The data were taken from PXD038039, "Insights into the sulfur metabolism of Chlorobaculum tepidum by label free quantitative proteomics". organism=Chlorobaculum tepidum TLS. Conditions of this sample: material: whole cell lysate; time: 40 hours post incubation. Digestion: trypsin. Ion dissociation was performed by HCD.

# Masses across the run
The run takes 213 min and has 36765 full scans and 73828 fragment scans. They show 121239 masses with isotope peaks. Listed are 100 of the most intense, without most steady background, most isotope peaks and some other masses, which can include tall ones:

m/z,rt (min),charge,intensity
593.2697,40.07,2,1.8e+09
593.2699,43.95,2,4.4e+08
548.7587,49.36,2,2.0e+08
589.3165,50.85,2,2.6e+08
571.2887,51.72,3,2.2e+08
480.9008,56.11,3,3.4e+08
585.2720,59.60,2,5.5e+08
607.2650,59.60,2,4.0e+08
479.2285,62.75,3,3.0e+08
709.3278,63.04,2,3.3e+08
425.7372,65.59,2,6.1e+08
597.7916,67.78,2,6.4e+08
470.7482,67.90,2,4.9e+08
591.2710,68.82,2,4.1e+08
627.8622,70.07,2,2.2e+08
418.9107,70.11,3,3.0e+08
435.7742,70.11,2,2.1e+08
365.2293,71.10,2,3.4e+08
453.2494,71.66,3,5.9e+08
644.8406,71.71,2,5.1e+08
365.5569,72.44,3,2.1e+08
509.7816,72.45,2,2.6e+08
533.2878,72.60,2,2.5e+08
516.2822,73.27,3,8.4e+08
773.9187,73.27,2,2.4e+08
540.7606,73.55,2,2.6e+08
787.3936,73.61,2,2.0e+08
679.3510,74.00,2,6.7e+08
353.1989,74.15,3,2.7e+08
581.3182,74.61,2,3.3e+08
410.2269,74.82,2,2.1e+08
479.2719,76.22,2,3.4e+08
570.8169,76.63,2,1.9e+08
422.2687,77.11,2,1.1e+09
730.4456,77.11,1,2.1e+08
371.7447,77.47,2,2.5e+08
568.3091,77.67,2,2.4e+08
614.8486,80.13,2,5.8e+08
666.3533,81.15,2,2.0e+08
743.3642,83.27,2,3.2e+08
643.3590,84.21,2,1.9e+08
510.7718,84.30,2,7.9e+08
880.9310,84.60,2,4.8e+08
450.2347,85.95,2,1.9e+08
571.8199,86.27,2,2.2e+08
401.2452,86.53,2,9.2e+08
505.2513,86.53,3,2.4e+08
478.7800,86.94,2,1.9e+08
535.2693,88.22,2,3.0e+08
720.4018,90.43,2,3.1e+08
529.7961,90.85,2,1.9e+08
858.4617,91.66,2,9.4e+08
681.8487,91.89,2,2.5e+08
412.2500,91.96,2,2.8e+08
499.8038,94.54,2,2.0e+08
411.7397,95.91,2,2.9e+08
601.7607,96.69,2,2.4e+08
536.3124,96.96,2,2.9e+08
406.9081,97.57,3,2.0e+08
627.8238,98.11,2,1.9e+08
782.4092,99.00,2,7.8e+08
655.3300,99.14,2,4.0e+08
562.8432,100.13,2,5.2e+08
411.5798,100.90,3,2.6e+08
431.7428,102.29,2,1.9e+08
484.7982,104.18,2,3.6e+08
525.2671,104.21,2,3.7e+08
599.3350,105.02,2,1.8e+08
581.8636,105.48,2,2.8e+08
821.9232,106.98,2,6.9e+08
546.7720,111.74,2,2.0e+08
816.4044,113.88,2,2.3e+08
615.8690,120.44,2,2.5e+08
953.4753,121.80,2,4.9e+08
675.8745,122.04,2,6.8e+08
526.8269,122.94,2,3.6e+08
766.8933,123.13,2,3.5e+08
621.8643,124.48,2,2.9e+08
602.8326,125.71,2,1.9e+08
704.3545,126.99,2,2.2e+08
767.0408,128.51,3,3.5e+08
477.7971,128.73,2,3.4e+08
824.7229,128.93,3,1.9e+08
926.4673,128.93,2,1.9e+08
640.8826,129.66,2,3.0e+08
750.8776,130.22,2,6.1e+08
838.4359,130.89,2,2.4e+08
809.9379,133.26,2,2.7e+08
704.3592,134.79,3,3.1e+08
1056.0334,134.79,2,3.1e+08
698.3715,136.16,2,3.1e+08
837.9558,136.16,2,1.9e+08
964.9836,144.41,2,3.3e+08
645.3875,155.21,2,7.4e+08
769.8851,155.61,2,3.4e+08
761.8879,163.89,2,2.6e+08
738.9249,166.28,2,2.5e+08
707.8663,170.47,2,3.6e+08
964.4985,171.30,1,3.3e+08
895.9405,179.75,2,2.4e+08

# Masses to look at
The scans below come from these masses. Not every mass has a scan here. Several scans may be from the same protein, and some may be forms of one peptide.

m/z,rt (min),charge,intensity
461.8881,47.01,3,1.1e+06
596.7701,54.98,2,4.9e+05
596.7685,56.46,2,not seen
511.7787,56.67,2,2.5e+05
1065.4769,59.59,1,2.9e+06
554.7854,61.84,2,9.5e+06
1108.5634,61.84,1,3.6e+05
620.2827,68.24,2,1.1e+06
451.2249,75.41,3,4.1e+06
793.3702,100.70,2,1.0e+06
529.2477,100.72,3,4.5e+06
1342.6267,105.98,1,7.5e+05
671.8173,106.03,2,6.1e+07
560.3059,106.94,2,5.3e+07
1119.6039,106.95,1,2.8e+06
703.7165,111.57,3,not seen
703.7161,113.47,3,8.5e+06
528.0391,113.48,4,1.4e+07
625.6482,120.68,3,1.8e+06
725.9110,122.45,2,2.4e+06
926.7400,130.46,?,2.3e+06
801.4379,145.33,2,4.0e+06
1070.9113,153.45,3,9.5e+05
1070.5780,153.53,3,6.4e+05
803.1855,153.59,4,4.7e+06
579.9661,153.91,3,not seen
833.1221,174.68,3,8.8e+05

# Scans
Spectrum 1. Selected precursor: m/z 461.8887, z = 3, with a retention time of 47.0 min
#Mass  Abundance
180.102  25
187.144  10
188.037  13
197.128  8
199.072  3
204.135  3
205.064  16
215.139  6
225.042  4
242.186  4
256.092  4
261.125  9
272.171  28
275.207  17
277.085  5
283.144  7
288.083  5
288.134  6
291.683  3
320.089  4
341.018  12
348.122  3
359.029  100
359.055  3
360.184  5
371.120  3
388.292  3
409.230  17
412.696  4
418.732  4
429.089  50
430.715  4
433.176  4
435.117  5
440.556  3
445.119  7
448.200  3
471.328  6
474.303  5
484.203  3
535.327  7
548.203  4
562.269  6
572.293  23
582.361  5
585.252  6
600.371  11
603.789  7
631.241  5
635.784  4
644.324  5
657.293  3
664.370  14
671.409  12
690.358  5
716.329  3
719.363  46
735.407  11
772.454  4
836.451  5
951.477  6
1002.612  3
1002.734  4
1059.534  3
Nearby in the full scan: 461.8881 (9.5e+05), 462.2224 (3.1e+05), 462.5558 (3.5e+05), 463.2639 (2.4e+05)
Top hit: LM(+15.99)GDDTAEM(+15.99)IKK - 99%
From: Transcriptional regulator, putative (CT0903, Q8KDZ1)
What each peak is: 197.13 = b2-CH4SO, 261.13 = b2, 275.21 = y2, 388.29 = y3, 418.73 = y7++, 433.18 = b4, 440.56 = parent-CH4SO+++, 471.33 = y4-CH4SO, 484.20 = b5-CH4SO, 535.33 = y4, 548.20 = b5, 562.27 = y10++, 585.25 = b6-CH4SO, 600.37 = y5-CH4SO, 603.79 = y11-CH4SO++, 631.24 = b6-H2O, 635.78 = y11++, 664.37 = y5, 671.41 = y6-CH4SO, 735.41 = y6, 772.45 = y7-CH4SO, 836.45 = y7, 951.48 = y8, 1059.53 = y10-CH4SO

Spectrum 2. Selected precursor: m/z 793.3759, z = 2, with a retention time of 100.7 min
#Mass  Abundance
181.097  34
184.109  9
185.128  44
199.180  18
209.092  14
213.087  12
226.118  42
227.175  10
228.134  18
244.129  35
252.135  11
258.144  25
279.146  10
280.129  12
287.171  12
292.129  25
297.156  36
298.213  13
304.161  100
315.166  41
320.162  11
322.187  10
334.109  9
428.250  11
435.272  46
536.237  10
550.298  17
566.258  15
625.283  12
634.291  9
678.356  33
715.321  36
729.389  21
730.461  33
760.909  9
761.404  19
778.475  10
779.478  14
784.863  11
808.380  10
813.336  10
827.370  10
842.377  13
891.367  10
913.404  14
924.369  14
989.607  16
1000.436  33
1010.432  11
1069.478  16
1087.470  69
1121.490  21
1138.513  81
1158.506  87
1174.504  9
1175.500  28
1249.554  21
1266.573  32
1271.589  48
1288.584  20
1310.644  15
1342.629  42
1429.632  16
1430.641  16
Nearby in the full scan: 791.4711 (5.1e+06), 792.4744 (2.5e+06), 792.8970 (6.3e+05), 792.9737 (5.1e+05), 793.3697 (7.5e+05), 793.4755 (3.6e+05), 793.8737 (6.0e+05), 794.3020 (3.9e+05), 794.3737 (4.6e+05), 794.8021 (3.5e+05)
Top hit: DKALASSAFEFDER - 99%
From: Transcriptional regulator, putative (CT0903, Q8KDZ1)
What each peak is: 185.13 = int. AL, 226.12 = b2-H2O, 244.13 = b2, 287.17 = a3, 297.16 = b3-H2O, 304.16 = y2, 315.17 = b3, 428.25 = b4, 566.26 = y4, 784.86 = parent-NH3++, 913.40 = y7, 1000.44 = y8, 1087.47 = y9, 1158.51 = y10, 1271.59 = y11, 1342.63 = y12

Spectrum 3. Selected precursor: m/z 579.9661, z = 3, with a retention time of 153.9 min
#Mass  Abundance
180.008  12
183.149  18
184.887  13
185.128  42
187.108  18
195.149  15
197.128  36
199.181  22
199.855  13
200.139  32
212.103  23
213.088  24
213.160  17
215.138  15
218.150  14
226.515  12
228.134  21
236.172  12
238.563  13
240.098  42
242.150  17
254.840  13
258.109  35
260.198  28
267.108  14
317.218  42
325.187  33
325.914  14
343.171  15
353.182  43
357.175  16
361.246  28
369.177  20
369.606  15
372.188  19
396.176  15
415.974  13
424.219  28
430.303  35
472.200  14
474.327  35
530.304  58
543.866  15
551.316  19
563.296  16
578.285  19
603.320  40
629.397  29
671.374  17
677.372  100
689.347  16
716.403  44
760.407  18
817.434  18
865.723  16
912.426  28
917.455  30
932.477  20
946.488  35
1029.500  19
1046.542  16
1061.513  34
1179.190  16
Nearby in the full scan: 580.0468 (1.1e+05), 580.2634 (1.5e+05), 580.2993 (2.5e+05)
Top hit: no reliable match

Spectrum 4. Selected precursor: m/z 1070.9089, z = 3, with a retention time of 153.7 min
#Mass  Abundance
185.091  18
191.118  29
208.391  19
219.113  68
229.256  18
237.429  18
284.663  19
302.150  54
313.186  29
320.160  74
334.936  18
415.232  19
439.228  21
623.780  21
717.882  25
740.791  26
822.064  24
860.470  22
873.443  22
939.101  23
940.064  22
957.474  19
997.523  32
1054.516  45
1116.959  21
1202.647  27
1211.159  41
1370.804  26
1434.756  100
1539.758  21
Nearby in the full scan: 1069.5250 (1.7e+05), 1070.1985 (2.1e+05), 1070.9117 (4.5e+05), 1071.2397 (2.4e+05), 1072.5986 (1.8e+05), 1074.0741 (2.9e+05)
Top hit: AFTIQIDPSKFNLATKPSGPVHEQLETLK isolated at M+1 - 50% or AFTIQ(+0.98)IDPSKFNLATKPSGPVHEQLETLK - 10%
Either deamidation, or the instrument picked a heavier isotope.
From: Transcriptional regulator, putative (CT0903, Q8KDZ1), if the peptide is right
What each peak is for the leading candidate: 185.09 = int. PS, 191.12 = a2, 219.11 = b2, 302.15 = b3-H2O, 313.19 = int. PSK, 320.16 = b3, 415.23 = b4-H2O, 717.88 = y13++, 860.47 = y7, 997.52 = y8, 1202.65 = y22-NH3++, 1211.16 = y22++, 1434.76 = y13

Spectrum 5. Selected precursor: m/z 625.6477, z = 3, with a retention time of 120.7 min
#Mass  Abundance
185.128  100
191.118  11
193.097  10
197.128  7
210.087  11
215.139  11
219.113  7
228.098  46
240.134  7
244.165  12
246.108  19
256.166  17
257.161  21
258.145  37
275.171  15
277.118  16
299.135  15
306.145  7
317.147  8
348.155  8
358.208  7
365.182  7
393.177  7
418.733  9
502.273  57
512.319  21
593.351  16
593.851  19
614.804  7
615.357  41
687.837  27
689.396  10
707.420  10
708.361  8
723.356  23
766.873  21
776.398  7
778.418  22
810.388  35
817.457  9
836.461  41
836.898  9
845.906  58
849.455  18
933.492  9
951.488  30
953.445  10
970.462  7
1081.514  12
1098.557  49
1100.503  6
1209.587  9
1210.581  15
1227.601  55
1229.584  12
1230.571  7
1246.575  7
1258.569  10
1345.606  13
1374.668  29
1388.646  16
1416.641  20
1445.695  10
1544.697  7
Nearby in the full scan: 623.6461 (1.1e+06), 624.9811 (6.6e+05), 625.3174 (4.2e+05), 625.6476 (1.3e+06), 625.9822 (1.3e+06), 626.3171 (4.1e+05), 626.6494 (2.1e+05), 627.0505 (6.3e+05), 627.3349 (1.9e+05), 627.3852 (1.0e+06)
Top hit: ALASSAFEFDERYIQK - 99%
From: Transcriptional regulator, putative (CT0903, Q8KDZ1)
What each peak is: 185.13 = b2, 191.12 = int. AF-CO, 219.11 = int. AF, 228.10 = int. ASS-H2O, 246.11 = int. ASS, 256.17 = b3, 257.16 = y2-H2O, 258.15 = y2-NH3, 275.17 = y2, 277.12 = int. FE, 306.15 = int. SAF, 317.15 = int. ASSA, 348.16 = int. AFE, 393.18 = int. SSAF, 418.73 = y6++, 687.84 = y10++, 707.42 = y5, 723.36 = y11++, 766.87 = y12++, 810.39 = y13++, 836.46 = y6, 836.90 = y14-H2O++, 845.91 = y14++, 951.49 = y7, 1098.56 = y8, 1209.59 = y9-H2O, 1210.58 = y9-NH3, 1227.60 = y9, 1374.67 = y10, 1445.70 = y11
Probable co-eluting peptide: GYKLENATM(+15.99)AYLGQAAR (3+), giving 502.27 = y5, 615.36 = y6, 776.40 = b7, 778.42 = y7, 849.46 = y8, 1258.57 = b11

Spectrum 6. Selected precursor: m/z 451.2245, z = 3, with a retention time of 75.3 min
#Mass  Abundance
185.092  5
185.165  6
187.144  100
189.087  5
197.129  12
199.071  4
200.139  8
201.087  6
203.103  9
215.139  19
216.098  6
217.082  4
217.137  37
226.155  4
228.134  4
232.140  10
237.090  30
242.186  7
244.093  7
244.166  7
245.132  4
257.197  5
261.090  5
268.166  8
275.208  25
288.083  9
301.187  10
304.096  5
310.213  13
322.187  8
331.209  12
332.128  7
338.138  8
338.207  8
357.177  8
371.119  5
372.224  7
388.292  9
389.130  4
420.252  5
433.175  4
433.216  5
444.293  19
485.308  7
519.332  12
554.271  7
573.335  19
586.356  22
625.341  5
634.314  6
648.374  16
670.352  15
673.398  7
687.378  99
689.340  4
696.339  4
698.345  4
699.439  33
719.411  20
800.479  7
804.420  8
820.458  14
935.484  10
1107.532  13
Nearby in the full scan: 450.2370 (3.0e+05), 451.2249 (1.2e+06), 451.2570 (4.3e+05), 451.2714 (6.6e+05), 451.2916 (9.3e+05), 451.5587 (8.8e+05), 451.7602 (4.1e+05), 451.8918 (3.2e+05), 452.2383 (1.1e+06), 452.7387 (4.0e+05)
Top hit: LMGDDTAEMIKK - 99%
From: Transcriptional regulator, putative (CT0903, Q8KDZ1)
What each peak is: 217.14 = a2, 245.13 = b2, 257.20 = y2-H2O, 275.21 = y2, 288.08 = int. GDD, 304.10 = int. MGD, 332.13 = int. AEM, 388.29 = y3, 389.13 = int. GDDT, 433.18 = int. TAEM, 519.33 = y4, 554.27 = y10++, 648.37 = y5, 719.41 = y6, 820.46 = y7, 935.48 = y8, 1107.53 = y10
Probable co-eluting peptide: TLNELVGR (2+), giving 215.14 = b2, 232.14 = y2, 331.21 = y3, 444.29 = y4, 573.34 = y5, 687.38 = y6

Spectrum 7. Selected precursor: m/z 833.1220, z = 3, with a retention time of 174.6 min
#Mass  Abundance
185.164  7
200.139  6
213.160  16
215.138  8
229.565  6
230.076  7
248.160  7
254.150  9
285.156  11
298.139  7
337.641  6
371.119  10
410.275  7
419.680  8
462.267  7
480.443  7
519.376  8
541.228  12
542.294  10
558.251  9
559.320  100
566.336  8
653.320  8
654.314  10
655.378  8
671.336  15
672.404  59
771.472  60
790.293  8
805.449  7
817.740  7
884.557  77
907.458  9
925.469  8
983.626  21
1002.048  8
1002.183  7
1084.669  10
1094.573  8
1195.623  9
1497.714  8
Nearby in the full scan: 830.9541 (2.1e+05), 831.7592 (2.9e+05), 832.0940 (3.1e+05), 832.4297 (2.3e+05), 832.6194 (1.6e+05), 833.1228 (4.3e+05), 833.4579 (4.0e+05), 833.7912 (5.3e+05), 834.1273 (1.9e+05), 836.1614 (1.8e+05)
Top hit: LTNDNILGTIAGDDTVLVIPSTVR - 90%
From: Arginine repressor (argR, Q8KDE1)
What each peak is: 185.16 = int. VL-CO, 213.16 = int. VL, 215.14 = b2, 230.08 = int. ND, 462.27 = y4, 541.23 = b5-NH3, 542.29 = y5-NH3, 558.25 = b5, 559.32 = y5, 653.32 = b6-H2O, 654.31 = b6-NH3, 655.38 = y6-NH3, 671.34 = b6, 672.40 = y6, 771.47 = y7, 884.56 = y8, 925.47 = b9-NH3, 983.63 = y9, 1084.67 = y10, 1497.71 = b15-NH3

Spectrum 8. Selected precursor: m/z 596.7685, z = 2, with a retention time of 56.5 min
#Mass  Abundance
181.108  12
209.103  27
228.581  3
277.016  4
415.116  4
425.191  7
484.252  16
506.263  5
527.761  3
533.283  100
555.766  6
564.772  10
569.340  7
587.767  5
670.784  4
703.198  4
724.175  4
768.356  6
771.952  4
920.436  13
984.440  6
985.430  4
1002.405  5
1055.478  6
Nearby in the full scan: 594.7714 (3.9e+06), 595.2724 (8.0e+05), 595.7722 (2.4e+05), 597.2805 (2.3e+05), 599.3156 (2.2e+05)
Top hit: HATETLDM(+15.99)MK - 50% or HATETLDMM(+15.99)K - 40%
The peaks do not settle the modification site.
From: Transcriptional regulator, putative (CT0903, Q8KDZ1)
What each peak is for the leading candidate: 181.11 = a2, 209.10 = b2, 425.19 = y3, 564.77 = parent-CH4SO++, 587.77 = parent-H2O++, 768.36 = b7, 920.44 = y8-CH4SO, 984.44 = y8, 1055.48 = y9

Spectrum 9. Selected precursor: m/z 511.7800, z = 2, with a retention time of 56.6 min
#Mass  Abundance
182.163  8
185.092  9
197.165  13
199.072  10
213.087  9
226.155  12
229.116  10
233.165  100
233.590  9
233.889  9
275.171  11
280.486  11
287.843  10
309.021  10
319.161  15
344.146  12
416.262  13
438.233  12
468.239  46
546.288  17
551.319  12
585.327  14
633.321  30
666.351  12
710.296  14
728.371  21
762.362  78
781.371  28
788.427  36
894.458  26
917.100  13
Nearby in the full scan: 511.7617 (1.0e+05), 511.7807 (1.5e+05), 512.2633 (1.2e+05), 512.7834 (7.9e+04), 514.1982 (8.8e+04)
Top hit: KIDDLYQK - 99%
From: Transcriptional regulator, putative (CT0903, Q8KDZ1)
What each peak is: 275.17 = y2, 438.23 = y3, 551.32 = y4, 585.33 = b5, 666.35 = y5, 781.37 = y6, 894.46 = y7

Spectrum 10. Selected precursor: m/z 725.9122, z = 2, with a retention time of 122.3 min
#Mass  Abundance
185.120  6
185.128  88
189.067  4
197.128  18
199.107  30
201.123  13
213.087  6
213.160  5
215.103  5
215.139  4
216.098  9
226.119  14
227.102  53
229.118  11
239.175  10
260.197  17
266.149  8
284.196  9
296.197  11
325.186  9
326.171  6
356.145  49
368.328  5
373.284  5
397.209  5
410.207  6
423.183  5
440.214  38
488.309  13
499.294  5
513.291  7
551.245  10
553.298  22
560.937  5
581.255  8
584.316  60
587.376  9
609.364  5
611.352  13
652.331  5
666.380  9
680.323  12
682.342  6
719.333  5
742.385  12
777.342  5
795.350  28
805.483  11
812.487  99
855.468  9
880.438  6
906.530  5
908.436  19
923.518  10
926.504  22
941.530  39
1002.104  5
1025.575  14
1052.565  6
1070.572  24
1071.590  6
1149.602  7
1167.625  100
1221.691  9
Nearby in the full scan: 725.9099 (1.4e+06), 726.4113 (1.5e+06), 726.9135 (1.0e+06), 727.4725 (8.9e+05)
Top hit: LAVPEEPQVDIIK - 99%
From: Arginine repressor (argR, Q8KDE1)
What each peak is: 185.13 = b2, 197.13 = int. VP, 199.11 = int. PE-CO, 201.12 = int. DI-CO, 215.10 = int. VD, 226.12 = int. PQ, 227.10 = int. PE, 229.12 = int. DI, 260.20 = y2, 284.20 = b3, 325.19 = int. PQV, 326.17 = int. VPE, 356.15 = int. PEE, 373.28 = y3, 397.21 = int. AVPE, 440.21 = int. PQVD, 488.31 = y4, 553.30 = int. PQVDI, 581.26 = int. PEEPQ, 584.32 = y10++, 587.38 = y5, 666.38 = int. PQVDII, 680.32 = int. PEEPQV, 812.49 = y7, 923.52 = y8-H2O, 941.53 = y8, 1052.57 = y9-H2O, 1070.57 = y9, 1167.63 = y10

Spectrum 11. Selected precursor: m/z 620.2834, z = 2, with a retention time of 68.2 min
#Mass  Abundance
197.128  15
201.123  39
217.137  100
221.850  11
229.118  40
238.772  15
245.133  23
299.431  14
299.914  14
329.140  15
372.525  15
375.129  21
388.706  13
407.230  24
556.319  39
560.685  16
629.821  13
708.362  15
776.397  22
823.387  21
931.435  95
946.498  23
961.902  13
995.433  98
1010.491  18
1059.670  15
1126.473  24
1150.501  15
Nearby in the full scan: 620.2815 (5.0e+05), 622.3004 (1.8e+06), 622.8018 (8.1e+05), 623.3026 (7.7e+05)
Relative to scan 6, the neutral mass is about 112.10 Da lighter. Shared peaks include scan 6's b2. Shifted by that mass: that scan's y4 to 407.23 (y3 here), y7 to 708.36 (y6 here), y8 to 823.39 (y7 here), y10 to 995.43 (y9 here).
Top hit: LMGDDTAEM(+15.99)IK - 99%
From: Transcriptional regulator, putative (CT0903, Q8KDZ1)
What each peak is: 217.14 = a2, 245.13 = b2, 407.23 = y3, 708.36 = y6, 823.39 = y7, 931.44 = y9-CH4SO, 995.43 = y9, 1126.47 = y10

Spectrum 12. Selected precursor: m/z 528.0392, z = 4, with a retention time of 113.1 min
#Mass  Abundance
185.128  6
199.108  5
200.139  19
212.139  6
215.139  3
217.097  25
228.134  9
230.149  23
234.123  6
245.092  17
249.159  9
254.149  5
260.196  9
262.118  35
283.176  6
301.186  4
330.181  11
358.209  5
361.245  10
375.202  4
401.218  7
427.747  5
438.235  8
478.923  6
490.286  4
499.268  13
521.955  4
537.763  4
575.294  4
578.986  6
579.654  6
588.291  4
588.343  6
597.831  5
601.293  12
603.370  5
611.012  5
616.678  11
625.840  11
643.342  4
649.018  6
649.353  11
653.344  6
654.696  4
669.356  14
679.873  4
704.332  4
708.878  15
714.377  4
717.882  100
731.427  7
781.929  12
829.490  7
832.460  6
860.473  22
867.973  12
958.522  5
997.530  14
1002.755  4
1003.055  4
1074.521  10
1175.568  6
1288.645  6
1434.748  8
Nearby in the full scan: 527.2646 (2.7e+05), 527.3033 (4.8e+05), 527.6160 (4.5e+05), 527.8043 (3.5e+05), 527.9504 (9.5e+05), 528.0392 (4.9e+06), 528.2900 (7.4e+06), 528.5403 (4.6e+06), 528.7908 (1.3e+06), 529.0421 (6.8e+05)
Top hit: FNLATKPSGPVHEQLETLK - 99%
From: Transcriptional regulator, putative (CT0903, Q8KDZ1)
What each peak is: 185.13 = int. LA, 200.14 = int. NL-CO, 212.14 = int. TK-H2O, 215.14 = int. TL, 228.13 = int. NL, 230.15 = int. TK, 234.12 = a2, 245.09 = b2-NH3, 254.15 = int. GPV, 260.20 = y2, 262.12 = b2, 283.18 = int. ATK-H2O, 301.19 = int. ATK, 361.25 = y3, 375.20 = b3, 438.24 = int. PSGPV, 478.92 = y13+++, 490.29 = y4, 499.27 = y8++, 575.29 = int. PSGPVH, 578.99 = y16+++, 603.37 = y5, 616.68 = y17+++, 625.84 = y11++, 654.70 = y18+++, 669.36 = y12++, 708.88 = y13-H2O++, 717.88 = y13++, 731.43 = y6, 781.93 = y14++, 832.46 = y15++, 860.47 = y7, 867.97 = y16++, 997.53 = y8, 1434.75 = y13

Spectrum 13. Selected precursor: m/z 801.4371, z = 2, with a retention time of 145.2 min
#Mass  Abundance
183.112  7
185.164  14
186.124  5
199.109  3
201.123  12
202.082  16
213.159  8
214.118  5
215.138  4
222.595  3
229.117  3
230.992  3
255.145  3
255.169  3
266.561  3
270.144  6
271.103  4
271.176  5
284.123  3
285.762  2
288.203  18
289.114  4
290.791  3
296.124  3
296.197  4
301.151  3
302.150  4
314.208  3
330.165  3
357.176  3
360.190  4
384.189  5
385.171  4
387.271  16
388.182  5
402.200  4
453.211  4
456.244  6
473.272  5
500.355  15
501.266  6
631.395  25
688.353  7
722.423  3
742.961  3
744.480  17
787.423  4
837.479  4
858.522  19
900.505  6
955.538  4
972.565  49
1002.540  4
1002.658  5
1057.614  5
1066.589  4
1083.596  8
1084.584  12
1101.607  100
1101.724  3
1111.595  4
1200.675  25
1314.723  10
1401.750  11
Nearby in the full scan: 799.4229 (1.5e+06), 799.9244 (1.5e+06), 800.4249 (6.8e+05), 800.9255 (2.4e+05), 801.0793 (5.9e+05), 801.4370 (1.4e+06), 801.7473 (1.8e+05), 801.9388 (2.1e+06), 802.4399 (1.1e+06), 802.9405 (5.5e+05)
Top hit: LSSNVENNLMLVIR - 99%
From: Transcriptional regulator, putative (CT0903, Q8KDZ1)
What each peak is: 183.11 = b2-H2O, 185.16 = int. LV-CO, 186.12 = int. NV-CO, 201.12 = b2, 202.08 = int. SN, 213.16 = int. LV, 214.12 = int. NV, 229.12 = int. VE, 270.14 = b3-H2O, 271.10 = int. SSN-H2O, 271.18 = y2-NH3, 288.20 = y2, 289.11 = int. SSN, 301.15 = int. SNV, 384.19 = b4-H2O, 385.17 = b4-NH3, 387.27 = y3, 388.18 = int. SSNV, 402.20 = b4, 473.27 = a5, 500.36 = y4, 501.27 = b5, 631.40 = y5, 744.48 = y6, 858.52 = y7, 955.54 = y8-NH3, 972.57 = y8, 1083.60 = y9-H2O, 1084.58 = y9-NH3, 1101.61 = y9, 1200.68 = y10, 1314.72 = y11, 1401.75 = y12

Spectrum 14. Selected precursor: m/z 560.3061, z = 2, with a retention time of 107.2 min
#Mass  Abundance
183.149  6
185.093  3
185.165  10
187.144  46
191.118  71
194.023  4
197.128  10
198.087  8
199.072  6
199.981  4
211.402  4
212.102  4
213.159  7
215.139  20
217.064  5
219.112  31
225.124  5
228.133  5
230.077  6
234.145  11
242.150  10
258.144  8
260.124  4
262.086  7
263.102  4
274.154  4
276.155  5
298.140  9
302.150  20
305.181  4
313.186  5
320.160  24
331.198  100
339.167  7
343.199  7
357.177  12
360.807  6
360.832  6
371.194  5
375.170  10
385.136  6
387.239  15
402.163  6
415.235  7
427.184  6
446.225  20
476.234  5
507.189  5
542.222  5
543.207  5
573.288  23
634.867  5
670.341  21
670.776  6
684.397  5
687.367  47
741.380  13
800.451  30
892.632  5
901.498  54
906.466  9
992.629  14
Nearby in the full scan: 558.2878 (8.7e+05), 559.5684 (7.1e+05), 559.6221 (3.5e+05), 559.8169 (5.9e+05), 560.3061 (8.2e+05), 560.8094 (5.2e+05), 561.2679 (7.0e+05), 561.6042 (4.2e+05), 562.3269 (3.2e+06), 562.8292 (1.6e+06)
Top hit: AFTIQIDPSK - 99%
From: Transcriptional regulator, putative (CT0903, Q8KDZ1)
What each peak is: 185.09 = int. PS, 187.14 = int. TI-CO, 191.12 = a2, 197.13 = int. TI-H2O, 215.14 = int. TI, 219.11 = b2, 234.15 = y2, 242.15 = int. IQ, 302.15 = b3-H2O, 313.19 = y3-H2O, 320.16 = b3, 331.20 = y3, 343.20 = int. TIQ, 357.18 = int. QID, 415.24 = b4-H2O, 446.23 = y4, 670.34 = y6-NH3, 687.37 = y6, 800.45 = y7, 901.50 = y8
Probable co-eluting peptide: M(+15.99)NLKPLADRVIVKPAPAEEK (4+), giving 262.09 = b2, 276.16 = y2, 375.17 = b3, 476.23 = y4, 573.29 = y5, 741.38 = y7

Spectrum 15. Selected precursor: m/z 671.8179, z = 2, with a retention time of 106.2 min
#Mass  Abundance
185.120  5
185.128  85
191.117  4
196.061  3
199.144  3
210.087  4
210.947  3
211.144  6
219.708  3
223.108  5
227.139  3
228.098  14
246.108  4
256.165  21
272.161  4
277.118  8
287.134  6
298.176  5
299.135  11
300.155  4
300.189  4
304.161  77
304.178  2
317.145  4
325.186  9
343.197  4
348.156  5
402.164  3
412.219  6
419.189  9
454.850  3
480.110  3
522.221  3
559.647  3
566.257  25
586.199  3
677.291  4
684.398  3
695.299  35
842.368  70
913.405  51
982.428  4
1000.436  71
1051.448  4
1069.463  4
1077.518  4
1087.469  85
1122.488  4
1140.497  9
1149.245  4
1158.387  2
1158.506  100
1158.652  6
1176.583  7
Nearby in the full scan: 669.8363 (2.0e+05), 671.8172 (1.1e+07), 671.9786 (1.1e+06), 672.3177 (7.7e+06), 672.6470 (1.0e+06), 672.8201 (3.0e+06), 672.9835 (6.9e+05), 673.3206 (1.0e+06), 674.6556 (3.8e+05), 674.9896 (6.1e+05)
Against scan 2, the neutral mass is about 243.12 Da lighter. Recurring here: that scan's y2, y4, y7, y8, y9 and y10. Shifted by that mass: that scan's b4 to 185.13 (b2 here).
Top hit: ALASSAFEFDER - 99%
From: Transcriptional regulator, putative (CT0903, Q8KDZ1)
What each peak is: 185.13 = b2, 228.10 = int. ASS-H2O, 246.11 = int. ASS, 256.17 = b3, 272.16 = int. LAS, 277.12 = int. FE, 287.13 = y2-NH3, 304.16 = y2, 317.15 = int. ASSA, 325.19 = b4-H2O, 343.20 = b4, 348.16 = int. AFE, 402.16 = y3-NH3, 412.22 = b5-H2O, 419.19 = y3, 566.26 = y4, 677.29 = y5-H2O, 695.30 = y5, 842.37 = y6, 913.41 = y7, 982.43 = y8-H2O, 1000.44 = y8, 1069.46 = y9-H2O, 1087.47 = y9, 1140.50 = y10-H2O, 1158.51 = y10

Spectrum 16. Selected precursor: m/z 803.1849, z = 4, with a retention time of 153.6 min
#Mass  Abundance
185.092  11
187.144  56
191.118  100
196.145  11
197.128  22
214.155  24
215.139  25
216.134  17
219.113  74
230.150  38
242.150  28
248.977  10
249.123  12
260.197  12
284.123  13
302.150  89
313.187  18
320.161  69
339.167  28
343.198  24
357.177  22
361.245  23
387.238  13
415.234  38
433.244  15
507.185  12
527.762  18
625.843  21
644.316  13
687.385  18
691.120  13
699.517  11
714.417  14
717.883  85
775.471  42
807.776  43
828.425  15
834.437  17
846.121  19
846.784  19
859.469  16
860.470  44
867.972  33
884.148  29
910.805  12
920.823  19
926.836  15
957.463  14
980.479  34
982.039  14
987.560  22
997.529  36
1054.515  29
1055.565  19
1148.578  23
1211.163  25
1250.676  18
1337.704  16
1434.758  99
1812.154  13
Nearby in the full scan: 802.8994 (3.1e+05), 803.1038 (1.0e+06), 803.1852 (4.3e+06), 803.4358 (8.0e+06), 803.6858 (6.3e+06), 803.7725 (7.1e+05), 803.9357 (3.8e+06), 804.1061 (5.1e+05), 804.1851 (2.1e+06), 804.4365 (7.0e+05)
Against scan 12, this peptide measures about 1100.58 Da heavier. The peaks in common include scan 12's y2, y3, y7, y8, y11++, y13, y13++ and y16++.
Top hit: AFTIQIDPSKFNLATKPSGPVHEQLETLK - 90%
From: Transcriptional regulator, putative (CT0903, Q8KDZ1)
What each peak is: 185.09 = int. PS, 187.14 = int. TI-CO, 191.12 = a2, 197.13 = int. PV, 214.16 = int. IQ-CO, 215.14 = int. TI, 216.13 = int. SK, 219.11 = b2, 230.15 = int. TK, 242.15 = int. IQ, 249.12 = int. FT, 260.20 = y2, 302.15 = b3-H2O, 313.19 = int. PSK, 320.16 = b3, 339.17 = int. PSGP, 343.20 = int. TIQ, 357.18 = int. QID, 361.25 = y3, 415.23 = b4-H2O, 433.24 = b4, 625.84 = y11++, 687.39 = int. PSKFNL, 717.88 = y13++, 807.78 = y22+++, 846.12 = y23+++, 860.47 = y7, 867.97 = y16++, 997.53 = y8, 1211.16 = y22++, 1250.68 = y11, 1337.70 = y12, 1434.76 = y13

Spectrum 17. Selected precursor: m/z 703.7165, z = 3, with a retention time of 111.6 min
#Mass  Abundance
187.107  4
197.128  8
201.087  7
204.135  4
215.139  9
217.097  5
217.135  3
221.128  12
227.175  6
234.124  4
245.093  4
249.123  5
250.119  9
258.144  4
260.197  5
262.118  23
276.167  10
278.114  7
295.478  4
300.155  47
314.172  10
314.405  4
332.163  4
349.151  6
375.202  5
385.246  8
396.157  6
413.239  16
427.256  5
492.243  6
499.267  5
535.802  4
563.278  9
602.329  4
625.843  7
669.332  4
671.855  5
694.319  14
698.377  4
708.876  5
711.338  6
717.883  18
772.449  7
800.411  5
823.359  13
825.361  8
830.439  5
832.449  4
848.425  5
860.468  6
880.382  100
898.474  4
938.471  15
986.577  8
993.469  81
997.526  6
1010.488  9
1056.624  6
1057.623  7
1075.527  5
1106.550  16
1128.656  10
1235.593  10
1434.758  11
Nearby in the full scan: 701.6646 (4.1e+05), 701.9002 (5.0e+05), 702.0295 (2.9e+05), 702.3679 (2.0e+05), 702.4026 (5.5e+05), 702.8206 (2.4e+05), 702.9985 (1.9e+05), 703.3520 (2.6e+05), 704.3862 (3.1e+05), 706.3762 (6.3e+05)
Same neutral mass as scan 12, at another charge, but 2 min earlier. Recurring here: scan 12's y2, y7, y8, y8++, y11++, y13, y13++ and y15++.
Top hit: FNLATKPSGPVHEQLETLK - 99%
From: Transcriptional regulator, putative (CT0903, Q8KDZ1)
What each peak is: 234.12 = a2, 245.09 = b2-NH3, 260.20 = y2, 262.12 = b2, 375.20 = b3, 499.27 = y8++, 625.84 = y11++, 708.88 = y13-H2O++, 717.88 = y13++, 772.45 = b7, 832.45 = y15++, 860.47 = y7, 898.47 = b9-H2O, 997.53 = y8, 1434.76 = y13
Probable co-eluting peptide: VAEILGEMASETR (2+), giving 276.17 = y2, 300.16 = b3, 413.24 = b4, 492.24 = y4, 563.28 = y5, 694.32 = y6, 823.36 = y7, 880.38 = y8, 993.47 = y9, 1106.55 = y10, 1235.59 = y11

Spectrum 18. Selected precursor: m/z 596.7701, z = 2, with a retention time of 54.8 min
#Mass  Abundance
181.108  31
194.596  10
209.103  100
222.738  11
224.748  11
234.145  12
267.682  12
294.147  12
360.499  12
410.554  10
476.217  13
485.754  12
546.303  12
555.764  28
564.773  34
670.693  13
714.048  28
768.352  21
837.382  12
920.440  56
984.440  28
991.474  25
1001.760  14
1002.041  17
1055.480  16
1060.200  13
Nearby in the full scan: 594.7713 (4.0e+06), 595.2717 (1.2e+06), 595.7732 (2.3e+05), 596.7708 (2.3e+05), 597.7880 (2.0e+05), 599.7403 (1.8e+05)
Top hit: HATETLDMM(+15.99)K - 65% or HATETLDM(+15.99)MK - 25%
The peaks do not settle the modification site.
From: Transcriptional regulator, putative (CT0903, Q8KDZ1)
What each peak is for the leading candidate: 181.11 = a2, 209.10 = b2, 294.15 = y2, 476.22 = y4-CH4SO, 564.77 = parent-CH4SO++, 768.35 = b7, 920.44 = y8-CH4SO, 984.44 = y8, 991.47 = y9-CH4SO, 1055.48 = y9

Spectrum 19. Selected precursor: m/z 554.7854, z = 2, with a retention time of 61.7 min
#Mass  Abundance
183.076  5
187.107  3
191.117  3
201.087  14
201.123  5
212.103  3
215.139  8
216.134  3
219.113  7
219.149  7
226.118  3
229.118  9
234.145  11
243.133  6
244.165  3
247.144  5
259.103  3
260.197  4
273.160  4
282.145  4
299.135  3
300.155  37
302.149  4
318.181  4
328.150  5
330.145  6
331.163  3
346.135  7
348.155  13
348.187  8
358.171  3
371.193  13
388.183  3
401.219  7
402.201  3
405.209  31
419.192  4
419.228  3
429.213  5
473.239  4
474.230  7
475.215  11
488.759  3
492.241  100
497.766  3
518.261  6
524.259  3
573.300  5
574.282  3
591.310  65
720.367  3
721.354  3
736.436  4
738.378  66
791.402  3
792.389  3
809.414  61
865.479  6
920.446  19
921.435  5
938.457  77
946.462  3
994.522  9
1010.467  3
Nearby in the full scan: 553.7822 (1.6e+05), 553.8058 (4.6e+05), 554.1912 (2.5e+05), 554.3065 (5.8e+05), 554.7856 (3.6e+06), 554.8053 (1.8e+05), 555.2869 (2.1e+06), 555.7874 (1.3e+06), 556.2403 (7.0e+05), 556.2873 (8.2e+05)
Top hit: AVEAFVSGNSK - 99%
From: Transcriptional regulator, putative (CT0903, Q8KDZ1)
What each peak is: 183.08 = int. EA-H2O, 187.11 = int. VS, 191.12 = int. AF-CO, 201.09 = int. EA, 201.12 = int. VE-CO, 216.13 = y2-H2O, 219.11 = int. AF, 219.15 = int. FV-CO, 229.12 = int. VE, 234.15 = y2, 247.14 = int. FV, 259.10 = int. SGN, 282.15 = b3-H2O, 300.16 = b3, 318.18 = int. AFV, 330.15 = int. EAF-H2O, 331.16 = y3-NH3, 346.14 = int. SGNS, 348.16 = int. EAF, 348.19 = y3, 358.17 = int. VSGN, 371.19 = b4, 388.18 = y4-NH3, 405.21 = y4, 474.23 = y5-H2O, 475.22 = y5-NH3, 492.24 = y5, 518.26 = b5, 573.30 = y6-H2O, 574.28 = y6-NH3, 591.31 = y6, 720.37 = y7-H2O, 721.35 = y7-NH3, 738.38 = y7, 791.40 = y8-H2O, 792.39 = y8-NH3, 809.41 = y8, 920.45 = y9-H2O, 921.44 = y9-NH3, 938.46 = y9

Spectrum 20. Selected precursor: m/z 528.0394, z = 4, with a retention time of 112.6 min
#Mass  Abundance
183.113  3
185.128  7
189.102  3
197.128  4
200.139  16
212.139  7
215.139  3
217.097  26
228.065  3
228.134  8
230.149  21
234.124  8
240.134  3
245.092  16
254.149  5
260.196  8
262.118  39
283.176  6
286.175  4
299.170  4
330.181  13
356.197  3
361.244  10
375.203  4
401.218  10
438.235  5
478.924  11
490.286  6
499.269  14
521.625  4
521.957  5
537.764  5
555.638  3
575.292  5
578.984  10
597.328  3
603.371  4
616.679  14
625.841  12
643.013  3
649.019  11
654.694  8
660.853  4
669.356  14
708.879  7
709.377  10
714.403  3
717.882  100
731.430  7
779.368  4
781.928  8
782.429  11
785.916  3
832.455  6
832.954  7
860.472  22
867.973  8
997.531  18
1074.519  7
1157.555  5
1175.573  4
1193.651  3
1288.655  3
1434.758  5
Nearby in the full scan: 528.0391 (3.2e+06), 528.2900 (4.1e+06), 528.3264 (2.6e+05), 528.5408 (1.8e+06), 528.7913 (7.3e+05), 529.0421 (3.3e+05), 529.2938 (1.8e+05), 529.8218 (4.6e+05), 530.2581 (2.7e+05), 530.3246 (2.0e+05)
The same precursor as scan 12. The peaks in common include scan 12's y13++, y13+++, y14++, y15++, y16++, y16+++, y17+++ and y18+++.
Top hit: FNLATKPSGPVHEQLETLK - 99%
From: Transcriptional regulator, putative (CT0903, Q8KDZ1)
What each peak is: 185.13 = int. LA, 197.13 = int. PV, 200.14 = int. NL-CO, 212.14 = int. TK-H2O, 215.14 = int. TL, 228.13 = int. NL, 230.15 = int. TK, 234.12 = a2, 245.09 = b2-NH3, 254.15 = int. GPV, 260.20 = y2, 262.12 = b2, 286.18 = int. LAT, 299.17 = int. NLA, 361.24 = y3, 375.20 = b3, 438.24 = int. PSGPV, 478.92 = y13+++, 490.29 = y4, 499.27 = y8++, 521.63 = y14+++, 521.96 = y14+++ iso1, 575.29 = int. PSGPVH, 578.98 = y16+++, 597.33 = y10++, 603.37 = y5, 616.68 = y17+++, 625.84 = y11++, 654.69 = y18+++, 669.36 = y12++, 708.88 = y13-H2O++, 709.38 = y13-H2O++ iso1, 714.40 = y6-NH3, 717.88 = y13++, 731.43 = y6, 781.93 = y14++, 782.43 = y14++ iso1, 832.46 = y15++, 832.95 = y15++ iso1, 860.47 = y7, 867.97 = y16++, 997.53 = y8, 1193.65 = y10, 1434.76 = y13

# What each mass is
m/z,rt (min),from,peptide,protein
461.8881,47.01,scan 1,LM(+15.99)GDDTAEM(+15.99)IKK,"Transcriptional regulator, putative (Q8KDZ1)"
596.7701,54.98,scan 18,HATETLDMM(+15.99)K (site uncertain),"Transcriptional regulator, putative (Q8KDZ1)"
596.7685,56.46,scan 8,HATETLDM(+15.99)MK (site uncertain),"Transcriptional regulator, putative (Q8KDZ1)"
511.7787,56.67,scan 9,KIDDLYQK,"Transcriptional regulator, putative (Q8KDZ1)"
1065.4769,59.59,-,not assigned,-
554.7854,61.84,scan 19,AVEAFVSGNSK,"Transcriptional regulator, putative (Q8KDZ1)"
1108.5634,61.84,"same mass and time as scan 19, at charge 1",AVEAFVSGNSK,"Transcriptional regulator, putative (Q8KDZ1)"
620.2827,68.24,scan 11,LMGDDTAEM(+15.99)IK,"Transcriptional regulator, putative (Q8KDZ1)"
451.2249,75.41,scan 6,LMGDDTAEMIKK,"Transcriptional regulator, putative (Q8KDZ1)"
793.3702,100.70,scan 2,DKALASSAFEFDER,"Transcriptional regulator, putative (Q8KDZ1)"
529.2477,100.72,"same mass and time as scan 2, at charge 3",DKALASSAFEFDER,"Transcriptional regulator, putative (Q8KDZ1)"
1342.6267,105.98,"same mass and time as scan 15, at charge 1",ALASSAFEFDER,"Transcriptional regulator, putative (Q8KDZ1)"
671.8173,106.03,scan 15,ALASSAFEFDER,"Transcriptional regulator, putative (Q8KDZ1)"
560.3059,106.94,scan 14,AFTIQIDPSK,"Transcriptional regulator, putative (Q8KDZ1)"
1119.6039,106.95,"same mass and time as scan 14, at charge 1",AFTIQIDPSK,"Transcriptional regulator, putative (Q8KDZ1)"
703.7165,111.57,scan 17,FNLATKPSGPVHEQLETLK,"Transcriptional regulator, putative (Q8KDZ1)"
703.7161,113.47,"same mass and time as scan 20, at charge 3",FNLATKPSGPVHEQLETLK,"Transcriptional regulator, putative (Q8KDZ1)"
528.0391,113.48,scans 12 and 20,FNLATKPSGPVHEQLETLK,"Transcriptional regulator, putative (Q8KDZ1)"
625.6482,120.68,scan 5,ALASSAFEFDERYIQK,"Transcriptional regulator, putative (Q8KDZ1)"
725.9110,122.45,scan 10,LAVPEEPQVDIIK,argR
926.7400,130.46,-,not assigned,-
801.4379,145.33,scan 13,LSSNVENNLMLVIR,"Transcriptional regulator, putative (Q8KDZ1)"
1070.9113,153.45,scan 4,AFTIQIDPSKFNLATKPSGPVHEQLETLK isolated at M+1 (uncertain),"Transcriptional regulator, putative (Q8KDZ1), if the peptide is right"
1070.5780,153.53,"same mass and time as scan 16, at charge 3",AFTIQIDPSKFNLATKPSGPVHEQLETLK,"Transcriptional regulator, putative (Q8KDZ1)"
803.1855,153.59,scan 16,AFTIQIDPSKFNLATKPSGPVHEQLETLK,"Transcriptional regulator, putative (Q8KDZ1)"
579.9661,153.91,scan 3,not assigned,-
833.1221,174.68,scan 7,LTNDNILGTIAGDDTVLVIPSTVR,argR

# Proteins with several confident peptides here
- Scans 1, 2, 5, 6, 8, 9, 11, 12, 13, 14, 15, 16, 17, 18, 19 and 20: 12 peptides of Transcriptional regulator, putative (CT0903, Q8KDZ1). These scans cover residues 20-48, 54-67, 73-90 and 160-200 of its 242 residues. Scan 4 may belong here too.
- Scans 7 and 10: 2 peptides of Arginine repressor (argR, Q8KDE1). These scans cover residues 62-74 and 110-133 of its 149 residues.